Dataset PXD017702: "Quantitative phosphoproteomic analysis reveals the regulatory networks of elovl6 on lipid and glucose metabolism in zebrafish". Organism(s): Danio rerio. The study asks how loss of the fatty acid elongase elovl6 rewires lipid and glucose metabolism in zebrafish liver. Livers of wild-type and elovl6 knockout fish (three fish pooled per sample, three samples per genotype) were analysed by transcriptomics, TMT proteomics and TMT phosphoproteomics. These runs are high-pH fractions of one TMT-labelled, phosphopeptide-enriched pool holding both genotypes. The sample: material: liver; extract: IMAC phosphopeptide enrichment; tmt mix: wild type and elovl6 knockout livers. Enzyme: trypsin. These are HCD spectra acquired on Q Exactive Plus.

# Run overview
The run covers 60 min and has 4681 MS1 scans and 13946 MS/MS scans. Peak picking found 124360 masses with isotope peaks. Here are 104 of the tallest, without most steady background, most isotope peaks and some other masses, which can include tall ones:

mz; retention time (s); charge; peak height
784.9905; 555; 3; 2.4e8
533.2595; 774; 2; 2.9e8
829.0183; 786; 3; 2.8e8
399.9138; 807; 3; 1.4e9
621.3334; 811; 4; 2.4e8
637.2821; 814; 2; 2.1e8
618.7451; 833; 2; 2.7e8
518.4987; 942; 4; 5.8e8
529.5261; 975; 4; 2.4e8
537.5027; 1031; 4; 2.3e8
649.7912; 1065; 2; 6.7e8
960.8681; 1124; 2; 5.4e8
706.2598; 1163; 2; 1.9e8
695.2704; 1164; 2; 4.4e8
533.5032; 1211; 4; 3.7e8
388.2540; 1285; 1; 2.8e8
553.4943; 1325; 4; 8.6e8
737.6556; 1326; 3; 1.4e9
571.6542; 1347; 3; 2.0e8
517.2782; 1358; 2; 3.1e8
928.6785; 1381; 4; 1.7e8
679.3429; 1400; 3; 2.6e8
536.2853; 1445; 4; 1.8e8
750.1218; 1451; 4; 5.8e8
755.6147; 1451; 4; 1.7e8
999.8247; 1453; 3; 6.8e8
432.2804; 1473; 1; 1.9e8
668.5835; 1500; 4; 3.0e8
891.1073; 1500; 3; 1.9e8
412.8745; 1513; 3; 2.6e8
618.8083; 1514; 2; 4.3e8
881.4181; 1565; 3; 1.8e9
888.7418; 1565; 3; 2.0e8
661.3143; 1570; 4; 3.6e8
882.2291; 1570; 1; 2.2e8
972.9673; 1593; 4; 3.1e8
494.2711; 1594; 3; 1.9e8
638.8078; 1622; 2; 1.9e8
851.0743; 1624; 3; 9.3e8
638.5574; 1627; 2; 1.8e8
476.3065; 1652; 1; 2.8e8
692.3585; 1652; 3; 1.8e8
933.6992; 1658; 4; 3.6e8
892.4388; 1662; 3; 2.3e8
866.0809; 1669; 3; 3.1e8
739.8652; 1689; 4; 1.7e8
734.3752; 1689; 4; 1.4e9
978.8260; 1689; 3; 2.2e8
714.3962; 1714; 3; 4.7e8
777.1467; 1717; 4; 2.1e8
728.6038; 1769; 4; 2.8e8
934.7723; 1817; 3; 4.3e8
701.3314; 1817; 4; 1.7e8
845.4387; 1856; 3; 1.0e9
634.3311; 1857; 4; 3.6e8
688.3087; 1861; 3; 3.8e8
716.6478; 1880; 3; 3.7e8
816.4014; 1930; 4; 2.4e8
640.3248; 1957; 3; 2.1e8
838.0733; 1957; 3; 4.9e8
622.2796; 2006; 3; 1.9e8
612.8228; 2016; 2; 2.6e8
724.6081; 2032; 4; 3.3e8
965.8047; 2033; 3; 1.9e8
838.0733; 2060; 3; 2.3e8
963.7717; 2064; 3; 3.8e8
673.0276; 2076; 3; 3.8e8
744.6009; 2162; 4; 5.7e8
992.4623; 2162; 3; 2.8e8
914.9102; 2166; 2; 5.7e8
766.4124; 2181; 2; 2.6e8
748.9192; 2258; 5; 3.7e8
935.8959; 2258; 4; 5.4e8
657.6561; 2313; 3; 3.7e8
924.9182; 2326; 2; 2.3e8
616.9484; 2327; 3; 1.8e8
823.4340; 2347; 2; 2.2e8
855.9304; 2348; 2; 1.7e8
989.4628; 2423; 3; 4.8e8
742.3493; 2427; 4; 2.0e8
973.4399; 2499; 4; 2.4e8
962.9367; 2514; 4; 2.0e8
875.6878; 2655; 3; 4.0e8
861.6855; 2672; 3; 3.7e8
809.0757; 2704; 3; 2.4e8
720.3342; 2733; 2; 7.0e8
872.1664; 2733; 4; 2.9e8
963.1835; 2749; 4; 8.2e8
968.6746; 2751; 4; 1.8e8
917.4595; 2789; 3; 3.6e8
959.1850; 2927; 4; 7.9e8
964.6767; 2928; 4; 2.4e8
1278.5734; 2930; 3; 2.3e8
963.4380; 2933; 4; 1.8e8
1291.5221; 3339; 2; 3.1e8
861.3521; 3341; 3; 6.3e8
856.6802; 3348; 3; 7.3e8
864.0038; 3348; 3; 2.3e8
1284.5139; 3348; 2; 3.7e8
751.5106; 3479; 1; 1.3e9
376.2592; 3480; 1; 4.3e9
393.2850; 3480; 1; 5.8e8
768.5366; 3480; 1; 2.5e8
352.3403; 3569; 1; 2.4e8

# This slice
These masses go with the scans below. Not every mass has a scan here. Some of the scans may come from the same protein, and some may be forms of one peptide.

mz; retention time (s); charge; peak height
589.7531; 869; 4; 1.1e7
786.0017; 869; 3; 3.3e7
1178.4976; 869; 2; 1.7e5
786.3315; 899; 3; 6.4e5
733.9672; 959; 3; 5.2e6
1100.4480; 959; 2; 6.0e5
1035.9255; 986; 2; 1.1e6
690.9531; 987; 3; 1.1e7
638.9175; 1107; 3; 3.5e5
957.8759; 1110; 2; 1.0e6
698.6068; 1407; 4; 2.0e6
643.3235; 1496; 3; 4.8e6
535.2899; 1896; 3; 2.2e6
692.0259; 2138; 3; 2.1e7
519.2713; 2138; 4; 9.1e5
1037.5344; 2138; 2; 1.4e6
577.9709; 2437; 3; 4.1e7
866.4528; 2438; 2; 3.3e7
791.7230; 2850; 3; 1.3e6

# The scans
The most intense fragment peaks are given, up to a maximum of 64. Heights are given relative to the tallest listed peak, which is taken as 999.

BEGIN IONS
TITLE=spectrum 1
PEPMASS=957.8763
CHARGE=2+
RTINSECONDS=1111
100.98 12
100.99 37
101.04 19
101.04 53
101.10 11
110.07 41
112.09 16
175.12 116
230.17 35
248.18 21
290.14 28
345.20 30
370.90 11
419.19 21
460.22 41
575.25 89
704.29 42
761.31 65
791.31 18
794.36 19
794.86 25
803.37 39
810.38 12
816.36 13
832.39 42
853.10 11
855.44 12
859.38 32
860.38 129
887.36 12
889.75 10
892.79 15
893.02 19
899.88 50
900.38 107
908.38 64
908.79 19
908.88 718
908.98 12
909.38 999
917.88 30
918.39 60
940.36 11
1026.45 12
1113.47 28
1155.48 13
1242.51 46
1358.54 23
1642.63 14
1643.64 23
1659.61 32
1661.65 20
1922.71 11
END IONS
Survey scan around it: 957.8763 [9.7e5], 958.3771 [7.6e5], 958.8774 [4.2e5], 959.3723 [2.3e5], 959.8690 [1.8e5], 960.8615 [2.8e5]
Assigned peaks: immonium R-NH3 112.09 | y1 175.12 | intact tag 230.17 | y2 290.14 | b1 345.20 | y3 419.19 | b2 460.22 | b3 575.25 | b4 704.29 | b5 761.31 | y6 791.31 | a6 832.39 | b6 860.38 | precursor-H3PO4 2+ 908.88 | precursor-H3PO4 2+ iso1 909.38 | b8-H3PO4 1026.45 | y10-H3PO4 1113.47 | b9-H3PO4 1155.48 | y11-H3PO4 1242.51 | b13-H3PO4 1642.63 | b13-H3PO4 iso1 1643.64
Rank 1: (+229.16)-DDDEGVPS(+79.97)ENEEDR (confident)

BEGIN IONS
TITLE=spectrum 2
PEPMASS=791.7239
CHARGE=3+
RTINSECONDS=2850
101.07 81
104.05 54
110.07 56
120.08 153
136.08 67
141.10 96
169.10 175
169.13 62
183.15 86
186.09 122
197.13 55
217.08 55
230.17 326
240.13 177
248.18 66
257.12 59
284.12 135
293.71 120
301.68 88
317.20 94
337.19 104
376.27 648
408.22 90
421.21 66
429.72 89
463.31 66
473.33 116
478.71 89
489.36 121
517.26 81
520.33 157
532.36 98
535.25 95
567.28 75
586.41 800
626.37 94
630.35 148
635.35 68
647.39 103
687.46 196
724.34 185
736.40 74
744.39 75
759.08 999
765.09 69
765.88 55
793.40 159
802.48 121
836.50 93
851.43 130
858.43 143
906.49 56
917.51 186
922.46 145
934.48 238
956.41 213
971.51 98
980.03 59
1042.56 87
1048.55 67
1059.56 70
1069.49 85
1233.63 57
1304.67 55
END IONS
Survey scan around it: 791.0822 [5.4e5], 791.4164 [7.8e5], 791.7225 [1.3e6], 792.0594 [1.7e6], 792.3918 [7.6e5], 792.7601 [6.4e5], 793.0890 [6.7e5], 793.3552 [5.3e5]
Assigned peaks: immonium Q 101.07 | immonium M 104.05 | intact tag 230.17 | internal AGQ 257.12 | y3 2+ 293.71 | b1 317.20 | y1 376.27 | y2 489.36 | b3-H3PO4 517.26 | y3 586.41 | b4-H3PO4 630.35 | y4 687.46 | b5-H3PO4 744.39 | y5 802.48 | b6-H3PO4 858.43 | y6 917.51 | b6 956.41 | b7-H3PO4 971.51 | b8-H3PO4 1042.56 | y7 1048.55 | b7 1069.49 | y9 1233.63 | y10 1304.67
Rank 1: (+229.16)-SMS(+79.97)INNIAGQMDDTPLK(+229.16) (confident)

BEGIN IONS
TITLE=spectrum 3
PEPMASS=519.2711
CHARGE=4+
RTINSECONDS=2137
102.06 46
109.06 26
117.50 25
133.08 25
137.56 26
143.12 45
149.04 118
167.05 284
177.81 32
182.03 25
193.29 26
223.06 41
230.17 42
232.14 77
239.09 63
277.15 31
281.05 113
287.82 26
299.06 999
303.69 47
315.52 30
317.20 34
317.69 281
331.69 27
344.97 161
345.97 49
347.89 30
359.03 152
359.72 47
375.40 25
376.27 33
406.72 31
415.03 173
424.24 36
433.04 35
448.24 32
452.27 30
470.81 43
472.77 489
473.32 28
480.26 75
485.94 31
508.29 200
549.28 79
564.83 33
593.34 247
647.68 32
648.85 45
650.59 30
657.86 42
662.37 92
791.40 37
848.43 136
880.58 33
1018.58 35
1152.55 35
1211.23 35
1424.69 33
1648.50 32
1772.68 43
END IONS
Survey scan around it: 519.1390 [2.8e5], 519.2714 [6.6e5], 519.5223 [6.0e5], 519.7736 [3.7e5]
Assigned peaks: immonium E 102.06 | intact tag 230.17 | y2 232.14 | y6 3+ 315.52 | b1 317.20 | y4 2+ 359.72 | y5 2+ 424.24 | a2 452.27 | y6 2+ 472.77 | b2 480.26 | y7 2+ 508.29 | b3-H3PO4 549.28 | y8 2+ 564.83 | y9 2+ 593.34 | y10-H2O 2+ 648.85 | y10 2+ 657.86 | b4-H3PO4 662.37 | b5-H3PO4 791.40 | b6-H3PO4 848.43
Rank 1: (+229.16)-SYS(+79.97)LEGLAPEK(+229.16)EGR (confident)

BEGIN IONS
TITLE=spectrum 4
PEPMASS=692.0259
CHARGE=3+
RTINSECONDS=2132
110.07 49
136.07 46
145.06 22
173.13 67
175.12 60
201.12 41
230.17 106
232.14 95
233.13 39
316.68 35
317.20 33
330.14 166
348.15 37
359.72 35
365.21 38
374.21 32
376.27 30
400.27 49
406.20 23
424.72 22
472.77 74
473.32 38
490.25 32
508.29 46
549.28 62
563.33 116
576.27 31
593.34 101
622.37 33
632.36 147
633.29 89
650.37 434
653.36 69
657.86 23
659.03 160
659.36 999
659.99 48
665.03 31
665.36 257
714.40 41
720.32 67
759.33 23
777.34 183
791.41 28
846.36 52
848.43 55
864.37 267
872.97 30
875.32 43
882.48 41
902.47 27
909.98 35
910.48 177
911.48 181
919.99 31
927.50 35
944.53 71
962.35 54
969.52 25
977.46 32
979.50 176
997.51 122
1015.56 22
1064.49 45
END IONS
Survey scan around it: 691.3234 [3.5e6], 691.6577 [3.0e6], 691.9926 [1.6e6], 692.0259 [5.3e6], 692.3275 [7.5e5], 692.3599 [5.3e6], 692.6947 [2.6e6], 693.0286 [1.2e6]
The same neutral mass as scan 3, at another charge and at about the same time. Recurring here: scan 3's b1, y2, y4 2+, y6 2+, y7 2+, y9 2+ and y10 2+.
Assigned peaks: immonium Y 136.07 | y1 175.12 | intact tag 230.17 | y2 232.14 | b1 317.20 | y4 2+ 359.72 | y6 2+ 472.77 | y7 2+ 508.29 | b3-H3PO4 549.28 | y9 2+ 593.34 | y10 2+ 657.86 | precursor-H3PO4 3+ 659.36 | y11 2+ 714.40 | b5-H3PO4 791.41 | b6-H3PO4 848.43 | b12-H3PO4 2+ 872.97 | y6-NH3 927.50 | y6 944.53 | y7 1015.56
Rank 1: (+229.16)-SYS(+79.97)LEGLAPEK(+229.16)EGR (fairly confident)

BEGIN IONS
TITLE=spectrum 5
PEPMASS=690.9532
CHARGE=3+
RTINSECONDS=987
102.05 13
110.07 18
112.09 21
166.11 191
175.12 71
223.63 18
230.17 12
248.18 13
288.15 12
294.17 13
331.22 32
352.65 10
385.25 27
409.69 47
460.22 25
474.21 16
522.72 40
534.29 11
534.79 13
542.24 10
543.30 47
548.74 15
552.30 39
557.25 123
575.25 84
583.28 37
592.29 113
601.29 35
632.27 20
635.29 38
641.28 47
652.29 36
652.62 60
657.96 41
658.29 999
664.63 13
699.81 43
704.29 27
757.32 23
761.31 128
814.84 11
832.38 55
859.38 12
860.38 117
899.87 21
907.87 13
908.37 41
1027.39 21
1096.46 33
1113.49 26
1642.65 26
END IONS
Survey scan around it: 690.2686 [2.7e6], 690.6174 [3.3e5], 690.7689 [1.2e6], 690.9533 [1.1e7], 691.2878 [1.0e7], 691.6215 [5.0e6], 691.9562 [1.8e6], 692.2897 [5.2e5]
Compared with scan 1, this peptide measures about 156.10 Da heavier. Shared peaks include scan 1's b2, b3, b4, b5, b6 and y1.
Assigned peaks: immonium E 102.05 | immonium R-NH3 112.09 | y2 2+ 166.11 | y1 175.12 | y3 2+ 223.63 | intact tag 230.17 | y4 2+ 288.15 | y2 331.22 | y6 2+ 409.69 | b2 460.22 | y7 2+ 474.21 | b3 575.25 | y11-H3PO4 2+ 635.29 | precursor-H3PO4 3+ 658.29 | y12-H3PO4 2+ 699.81 | b4 704.29 | y13-H3PO4 2+ 757.32 | b5 761.31 | y14-H3PO4 2+ 814.84 | a6 832.38 | b6 860.38 | b14-H3PO4 2+ 899.87 | y9-H3PO4 1113.49 | b13-H3PO4 1642.65
Rank 1: (+229.16)-DDDEGVPS(+79.97)ENEEDRR (confident)

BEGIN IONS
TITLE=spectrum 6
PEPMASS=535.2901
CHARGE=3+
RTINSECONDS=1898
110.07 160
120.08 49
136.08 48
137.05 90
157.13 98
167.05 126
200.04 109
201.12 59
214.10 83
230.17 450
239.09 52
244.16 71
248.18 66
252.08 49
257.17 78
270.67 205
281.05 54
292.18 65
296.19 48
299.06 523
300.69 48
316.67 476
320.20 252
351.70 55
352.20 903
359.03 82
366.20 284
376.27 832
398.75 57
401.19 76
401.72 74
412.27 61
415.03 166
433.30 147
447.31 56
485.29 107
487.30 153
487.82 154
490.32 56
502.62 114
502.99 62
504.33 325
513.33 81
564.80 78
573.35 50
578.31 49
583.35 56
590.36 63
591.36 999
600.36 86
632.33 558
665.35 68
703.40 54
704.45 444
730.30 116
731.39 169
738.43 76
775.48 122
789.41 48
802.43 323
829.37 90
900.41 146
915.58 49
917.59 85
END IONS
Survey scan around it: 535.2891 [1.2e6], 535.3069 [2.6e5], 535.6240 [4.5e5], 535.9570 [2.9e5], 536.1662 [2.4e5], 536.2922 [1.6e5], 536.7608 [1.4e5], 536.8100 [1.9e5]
Assigned peaks: internal IS 201.12 | intact tag 230.17 | y2-NH3 2+ 244.16 | y3 2+ 296.19 | y1 376.27 | b3-H3PO4 485.29 | y2-NH3 487.30 | y2 504.33 | y3-H2O 573.35 | y3 591.36 | b4-H3PO4 632.33 | y4 704.45 | b4 730.30 | b5-H3PO4 731.39 | y5 775.48 | b6-H3PO4 802.43 | b5 829.37 | b6 900.41
Rank 1: (+229.16)-SVS(+79.97)M(+15.99)VAISQK(+229.16) (leaning); else (+229.16)-S(+79.97)VSM(+15.99)VAISQK(+229.16) (doubtful)
The peaks do not settle the modification site.

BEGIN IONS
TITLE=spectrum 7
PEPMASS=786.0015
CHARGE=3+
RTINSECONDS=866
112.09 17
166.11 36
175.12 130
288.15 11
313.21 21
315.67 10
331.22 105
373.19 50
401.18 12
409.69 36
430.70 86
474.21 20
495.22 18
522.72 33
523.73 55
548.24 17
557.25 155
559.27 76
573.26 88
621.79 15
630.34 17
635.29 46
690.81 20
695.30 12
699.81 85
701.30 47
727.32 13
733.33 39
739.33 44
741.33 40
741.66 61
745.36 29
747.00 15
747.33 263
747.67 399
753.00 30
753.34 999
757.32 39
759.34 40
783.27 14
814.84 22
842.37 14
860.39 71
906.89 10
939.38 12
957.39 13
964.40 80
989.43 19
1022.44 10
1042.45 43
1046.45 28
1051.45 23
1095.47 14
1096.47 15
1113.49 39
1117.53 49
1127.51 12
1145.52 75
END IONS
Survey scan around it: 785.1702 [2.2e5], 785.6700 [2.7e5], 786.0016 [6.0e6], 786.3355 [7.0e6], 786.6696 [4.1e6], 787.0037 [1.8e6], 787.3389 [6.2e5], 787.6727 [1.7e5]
Against scan 5, this peptide measures about 285.14 Da heavier. Shared peaks include that scan's y1, y2, y2 2+, y4 2+, y6 2+ and y7 2+. Shifted by that mass: that scan's b2 to 745.36 (b4 here), b3 to 860.39 (b5 here), b4 to 989.43 (b6 here), b5 to 1046.45 (b7 here), b6 to 1145.52 (b8 here).
Assigned peaks: immonium R-NH3 112.09 | y2 2+ 166.11 | y1 175.12 | y4 2+ 288.15 | y2-H2O 313.21 | b3 2+ 315.67 | y2 331.22 | b4 2+ 373.19 | y6-NH3 2+ 401.18 | y6 2+ 409.69 | b5 2+ 430.70 | y7 2+ 474.21 | b6 2+ 495.22 | b7 2+ 523.73 | y9-H3PO4 2+ 557.25 | b8 2+ 573.26 | b9 2+ 621.79 | b3 630.34 | y11-H3PO4 2+ 635.29 | y12-H3PO4 2+ 699.81 | b4 745.36 | precursor-H3PO4 3+ 753.34 | y13-H3PO4 2+ 757.32 | y14-H3PO4 2+ 814.84 | b5-H2O 842.37 | b5 860.39 | b14-H3PO4 2+ 906.89 | b15-H3PO4 2+ 964.40 | b6 989.43 | b16-H3PO4 2+ 1042.45 | b7 1046.45 | y9-H3PO4 1113.49 | a8 1117.53 | b8-H2O 1127.51 | b8 1145.52
Rank 1: (+229.16)-ERDDDEGVPS(+79.97)ENEEDRR (confident)

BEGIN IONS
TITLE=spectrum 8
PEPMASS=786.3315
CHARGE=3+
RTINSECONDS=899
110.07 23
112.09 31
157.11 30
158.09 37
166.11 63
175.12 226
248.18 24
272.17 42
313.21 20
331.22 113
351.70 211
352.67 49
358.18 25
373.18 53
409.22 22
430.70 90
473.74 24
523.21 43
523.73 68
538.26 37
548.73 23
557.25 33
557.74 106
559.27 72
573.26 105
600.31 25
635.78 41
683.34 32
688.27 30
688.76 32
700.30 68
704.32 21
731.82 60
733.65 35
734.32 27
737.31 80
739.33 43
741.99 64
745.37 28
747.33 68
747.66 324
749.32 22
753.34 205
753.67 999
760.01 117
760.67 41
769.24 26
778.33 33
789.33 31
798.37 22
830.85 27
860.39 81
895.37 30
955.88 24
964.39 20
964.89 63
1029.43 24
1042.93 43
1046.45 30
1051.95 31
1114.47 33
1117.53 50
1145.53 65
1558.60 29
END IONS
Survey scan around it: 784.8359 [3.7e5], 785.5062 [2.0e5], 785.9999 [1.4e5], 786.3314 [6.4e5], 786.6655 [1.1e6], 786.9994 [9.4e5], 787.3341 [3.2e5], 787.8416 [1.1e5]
Compared with scan 7, the neutral mass is about 0.99 Da heavier. The peaks in common include that scan's b5 2+, b7, b7 2+, b8, b8 2+, y1, y2 and y2 2+.
Assigned peaks: immonium R-NH3 112.09 | y1-H2O 157.11 | y1-NH3 158.09 | y2 2+ 166.11 | y1 175.12 | y2-H2O 313.21 | y2 331.22 | y5 2+ 352.67 | b4 2+ 373.18 | b5 2+ 430.70 | b7 2+ 523.73 | y9-H3PO4 2+ 557.74 | b8 2+ 573.26 | y11-H3PO4 2+ 635.78 | y12-H3PO4 2+ 700.30 | y5 704.32 | b4 745.37 | precursor-H3PO4 3+ 753.67 | b12-H3PO4 2+ 778.33 | b5 860.39 | b15-H3PO4 2+ 964.89 | b7-NH3 1029.43 | b16-H3PO4 2+ 1042.93 | b7 1046.45 | y9-H3PO4 1114.47 | a8 1117.53 | b8 1145.53
Rank 1: (+229.16)-ERDDDEGVPS(+79.97)EN(+0.98)EEDRR (fairly confident)

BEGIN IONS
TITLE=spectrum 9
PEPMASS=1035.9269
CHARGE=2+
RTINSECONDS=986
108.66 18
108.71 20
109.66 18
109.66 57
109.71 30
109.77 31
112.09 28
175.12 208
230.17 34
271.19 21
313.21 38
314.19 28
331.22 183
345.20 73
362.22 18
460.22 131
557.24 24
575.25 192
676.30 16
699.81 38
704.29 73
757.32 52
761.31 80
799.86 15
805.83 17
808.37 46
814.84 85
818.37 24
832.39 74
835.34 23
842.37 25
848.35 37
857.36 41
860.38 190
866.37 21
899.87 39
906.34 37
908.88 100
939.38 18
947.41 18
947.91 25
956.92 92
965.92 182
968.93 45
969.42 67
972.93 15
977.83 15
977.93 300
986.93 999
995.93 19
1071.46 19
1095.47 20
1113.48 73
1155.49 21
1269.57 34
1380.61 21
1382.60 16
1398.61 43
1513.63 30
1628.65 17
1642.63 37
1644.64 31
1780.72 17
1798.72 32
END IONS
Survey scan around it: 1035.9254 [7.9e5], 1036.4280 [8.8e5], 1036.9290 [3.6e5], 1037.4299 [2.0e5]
The same neutral mass as scan 5, at another charge and at about the same time. The peaks in common include that scan's b2, b3, b4, b5, b6, y1 and y2.
Assigned peaks: immonium R-NH3 112.09 | y1 175.12 | intact tag 230.17 | y2-H2O 313.21 | y2-NH3 314.19 | y2 331.22 | b1 345.20 | b2 460.22 | b3-H2O 557.24 | b3 575.25 | a4 676.30 | y12-H3PO4 2+ 699.81 | b4 704.29 | y13-H3PO4 2+ 757.32 | b5 761.31 | y14-H3PO4 2+ 814.84 | y6 818.37 | a6 832.39 | b6-H2O 842.37 | b6 860.38 | b14-H3PO4 2+ 899.87 | y7 947.41 | precursor-H3PO4 2+ 986.93 | y9-H3PO4 1113.48 | b9-H3PO4 1155.49 | y11-H3PO4 1269.57 | y12-H3PO4 1398.61 | y13-H3PO4 1513.63 | y14-H3PO4 1628.65
Rank 1: (+229.16)-DDDEGVPS(+79.97)ENEEDRR (confident)

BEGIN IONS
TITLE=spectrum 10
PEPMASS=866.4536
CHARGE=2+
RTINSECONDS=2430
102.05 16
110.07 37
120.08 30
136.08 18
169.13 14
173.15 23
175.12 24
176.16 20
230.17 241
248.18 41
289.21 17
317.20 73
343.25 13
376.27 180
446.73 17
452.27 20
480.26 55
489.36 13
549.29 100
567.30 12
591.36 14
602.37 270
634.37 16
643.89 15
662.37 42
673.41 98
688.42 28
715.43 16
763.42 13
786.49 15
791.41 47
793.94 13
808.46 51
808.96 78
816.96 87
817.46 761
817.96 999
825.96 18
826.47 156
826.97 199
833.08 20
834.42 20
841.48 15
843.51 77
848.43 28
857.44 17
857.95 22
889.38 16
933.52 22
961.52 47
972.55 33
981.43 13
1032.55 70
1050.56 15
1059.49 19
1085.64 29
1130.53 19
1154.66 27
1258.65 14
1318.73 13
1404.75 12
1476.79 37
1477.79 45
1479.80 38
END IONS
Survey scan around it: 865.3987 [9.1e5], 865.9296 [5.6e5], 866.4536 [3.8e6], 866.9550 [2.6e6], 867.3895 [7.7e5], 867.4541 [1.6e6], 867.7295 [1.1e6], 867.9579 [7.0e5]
Relative to scan 4, the neutral mass is about 342.16 Da lighter. Shared peaks include that scan's b1. Shifted by that mass: that scan's y6 to 602.37 (y3 here), y7 to 673.41 (y4 here).
Assigned peaks: immonium E 102.05 | immonium Y 136.08 | intact tag 230.17 | a1 289.21 | b1 317.20 | y1 376.27 | a2 452.27 | b2 480.26 | b3-H3PO4 549.29 | y3 602.37 | b4-H3PO4 662.37 | y4 673.41 | y5 786.49 | b5-H3PO4 791.41 | precursor-H3PO4 2+ 817.46 | precursor-H3PO4 2+ iso1 817.96 | y6 843.51 | b6-H3PO4 848.43 | precursor-H2O 2+ 857.44 | precursor-H2O 2+ iso1 857.95 | b5 889.38 | b7-H3PO4 961.52 | y7 972.55 | b8-H3PO4 1032.55 | b7 1059.49 | y8 1085.64 | b8 1130.53 | y9-H3PO4 1154.66 | b10-H3PO4 1258.65
Rank 1: (+229.16)-SYS(+79.97)LEGLAPEK(+229.16) (confident)

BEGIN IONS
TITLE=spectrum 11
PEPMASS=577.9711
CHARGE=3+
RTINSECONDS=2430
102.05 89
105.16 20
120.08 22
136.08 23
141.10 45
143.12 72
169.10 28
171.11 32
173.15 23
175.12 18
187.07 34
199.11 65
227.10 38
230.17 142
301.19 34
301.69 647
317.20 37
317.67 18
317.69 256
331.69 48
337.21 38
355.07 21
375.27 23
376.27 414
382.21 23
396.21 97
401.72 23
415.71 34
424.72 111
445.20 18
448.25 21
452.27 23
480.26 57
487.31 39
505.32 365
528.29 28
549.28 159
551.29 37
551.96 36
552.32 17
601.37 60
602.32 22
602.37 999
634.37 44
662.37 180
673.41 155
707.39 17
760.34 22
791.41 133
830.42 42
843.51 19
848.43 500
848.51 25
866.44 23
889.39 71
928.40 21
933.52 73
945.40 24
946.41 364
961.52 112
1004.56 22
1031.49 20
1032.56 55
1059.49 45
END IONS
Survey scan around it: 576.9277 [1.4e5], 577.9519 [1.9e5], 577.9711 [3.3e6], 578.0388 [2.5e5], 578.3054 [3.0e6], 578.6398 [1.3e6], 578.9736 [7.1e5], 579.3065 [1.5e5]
Same neutral mass as scan 10, at another charge and at about the same time. Shared peaks include that scan's b1, b2, b5, b7, y1, y3, y4 and y6.
Assigned peaks: immonium E 102.05 | immonium Y 136.08 | internal AP-CO 141.10 | internal GL-CO 143.12 | internal AP 169.10 | internal GL 171.11 | internal EG 187.07 | internal PE-CO 199.11 | internal PE 227.10 | intact tag 230.17 | y3 2+ 301.69 | b1 317.20 | y4 2+ 337.21 | y1 376.27 | a2 452.27 | b2 480.26 | y2-H2O 487.31 | y2 505.32 | b3-H3PO4 549.28 | y3 602.37 | b4-H3PO4 662.37 | y4 673.41 | b4 760.34 | b5-H3PO4 791.41 | y6 843.51 | b6-H3PO4 848.43 | b5 889.39 | b6-H2O 928.40 | b6 946.41 | b7-H3PO4 961.52 | a7 1031.49 | b8-H3PO4 1032.56 | b7 1059.49
Rank 1: (+229.16)-SYS(+79.97)LEGLAPEK(+229.16) (confident)

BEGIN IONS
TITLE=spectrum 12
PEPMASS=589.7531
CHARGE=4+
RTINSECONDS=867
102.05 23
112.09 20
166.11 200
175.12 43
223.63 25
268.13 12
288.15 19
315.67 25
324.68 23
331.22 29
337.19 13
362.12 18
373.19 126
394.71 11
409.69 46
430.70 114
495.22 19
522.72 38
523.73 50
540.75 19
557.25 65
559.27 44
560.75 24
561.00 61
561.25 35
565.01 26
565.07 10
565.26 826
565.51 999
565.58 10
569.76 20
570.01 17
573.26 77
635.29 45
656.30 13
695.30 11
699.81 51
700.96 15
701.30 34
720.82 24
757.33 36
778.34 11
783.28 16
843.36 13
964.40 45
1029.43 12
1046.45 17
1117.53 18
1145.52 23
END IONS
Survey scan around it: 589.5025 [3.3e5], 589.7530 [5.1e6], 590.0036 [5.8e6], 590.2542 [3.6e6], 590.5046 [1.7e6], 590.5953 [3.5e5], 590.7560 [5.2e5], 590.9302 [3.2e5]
The same neutral mass as scan 7, in a different charge state and at about the same time. Recurring here: that scan's b7 2+, b8, b8 2+, y1, y2, y2 2+, y4 2+ and y6 2+.
Assigned peaks: immonium E 102.05 | immonium R-NH3 112.09 | y2 2+ 166.11 | y1 175.12 | y3 2+ 223.63 | y4 2+ 288.15 | b3 2+ 315.67 | y2 331.22 | b4 2+ 373.19 | y6 2+ 409.69 | b5 2+ 430.70 | b6 2+ 495.22 | b7 2+ 523.73 | y9-H3PO4 2+ 557.25 | precursor-H3PO4 4+ 565.26 | precursor-H3PO4 4+ iso1 565.51 | b8 2+ 573.26 | y11-H3PO4 2+ 635.29 | b10-H3PO4 2+ 656.30 | y12-H3PO4 2+ 699.81 | b11-H3PO4 2+ 720.82 | y13-H3PO4 2+ 757.33 | b5-NH3 843.36 | b15-H3PO4 2+ 964.40 | b7-NH3 1029.43 | b7 1046.45 | a8 1117.53 | b8 1145.52
Rank 1: (+229.16)-ERDDDEGVPS(+79.97)ENEEDRR (confident)

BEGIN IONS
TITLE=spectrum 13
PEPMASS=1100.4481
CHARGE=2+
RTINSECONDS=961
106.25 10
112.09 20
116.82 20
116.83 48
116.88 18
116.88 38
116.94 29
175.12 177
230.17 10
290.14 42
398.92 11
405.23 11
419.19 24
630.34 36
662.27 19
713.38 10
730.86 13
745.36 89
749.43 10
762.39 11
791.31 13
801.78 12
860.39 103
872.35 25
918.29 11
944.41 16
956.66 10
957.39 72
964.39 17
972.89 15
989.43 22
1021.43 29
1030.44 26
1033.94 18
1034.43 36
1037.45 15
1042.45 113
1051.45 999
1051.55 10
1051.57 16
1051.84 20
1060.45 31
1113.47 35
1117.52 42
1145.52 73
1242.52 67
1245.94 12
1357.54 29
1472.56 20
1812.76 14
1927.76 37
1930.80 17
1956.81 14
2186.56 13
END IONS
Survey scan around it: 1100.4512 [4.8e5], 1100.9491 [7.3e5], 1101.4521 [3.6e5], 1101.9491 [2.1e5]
Relative to scan 7, this peptide measures about 156.10 Da lighter. Recurring here: scan 7's b3, b4, b5, b6, b8 and y1.
Assigned peaks: immonium R-NH3 112.09 | y1 175.12 | intact tag 230.17 | y2 290.14 | y3 419.19 | b3 630.34 | y5 662.27 | b4 745.36 | y6 791.31 | b5 860.39 | y15-H3PO4 2+ 872.35 | y8-H3PO4 957.39 | b15-H3PO4 2+ 964.39 | b6 989.43 | precursor-H3PO4 2+ 1051.45 | y10-H3PO4 1113.47 | a8 1117.52 | b8 1145.52 | y11-H3PO4 1242.52 | y12-H3PO4 1357.54 | y13-H3PO4 1472.56 | b14-H3PO4 1812.76
Rank 1: (+229.16)-ERDDDEGVPS(+79.97)ENEEDR (confident)

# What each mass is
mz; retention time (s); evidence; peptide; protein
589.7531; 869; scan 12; (+229.16)-ERDDDEGVPS(+79.97)ENEEDRR; akap13
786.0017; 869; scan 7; (+229.16)-ERDDDEGVPS(+79.97)ENEEDRR; akap13
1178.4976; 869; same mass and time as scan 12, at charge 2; (+229.16)-ERDDDEGVPS(+79.97)ENEEDRR; akap13
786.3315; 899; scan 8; (+229.16)-ERDDDEGVPS(+79.97)EN(+0.98)EEDRR; akap13
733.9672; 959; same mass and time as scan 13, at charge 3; (+229.16)-ERDDDEGVPS(+79.97)ENEEDR; akap13
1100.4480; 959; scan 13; (+229.16)-ERDDDEGVPS(+79.97)ENEEDR; akap13
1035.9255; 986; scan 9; (+229.16)-DDDEGVPS(+79.97)ENEEDRR; akap13
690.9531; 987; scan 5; (+229.16)-DDDEGVPS(+79.97)ENEEDRR; akap13
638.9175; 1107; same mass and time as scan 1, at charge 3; (+229.16)-DDDEGVPS(+79.97)ENEEDR; akap13
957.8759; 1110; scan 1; (+229.16)-DDDEGVPS(+79.97)ENEEDR; akap13
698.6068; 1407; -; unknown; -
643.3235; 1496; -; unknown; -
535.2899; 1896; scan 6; (+229.16)-SVS(+79.97)M(+15.99)VAISQK(+229.16) (site uncertain); akap13
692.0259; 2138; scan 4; (+229.16)-SYS(+79.97)LEGLAPEK(+229.16)EGR; akap13
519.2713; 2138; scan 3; (+229.16)-SYS(+79.97)LEGLAPEK(+229.16)EGR; akap13
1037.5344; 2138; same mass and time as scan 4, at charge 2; (+229.16)-SYS(+79.97)LEGLAPEK(+229.16)EGR; akap13
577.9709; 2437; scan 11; (+229.16)-SYS(+79.97)LEGLAPEK(+229.16); akap13
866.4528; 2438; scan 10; (+229.16)-SYS(+79.97)LEGLAPEK(+229.16); akap13
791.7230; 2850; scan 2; (+229.16)-SMS(+79.97)INNIAGQMDDTPLK(+229.16); akap13

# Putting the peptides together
- Scans 1, 2, 3, 4, 5, 6, 7, 8, 9, 10, 11, 12 and 13: 8 peptides of A-kinase anchor protein 13 isoform X1 (akap13, A0A8M3AWE0). These scans cover residues 1320-1333, 1403-1412, 1652-1668 and 2085-2101 of its 2553 residues.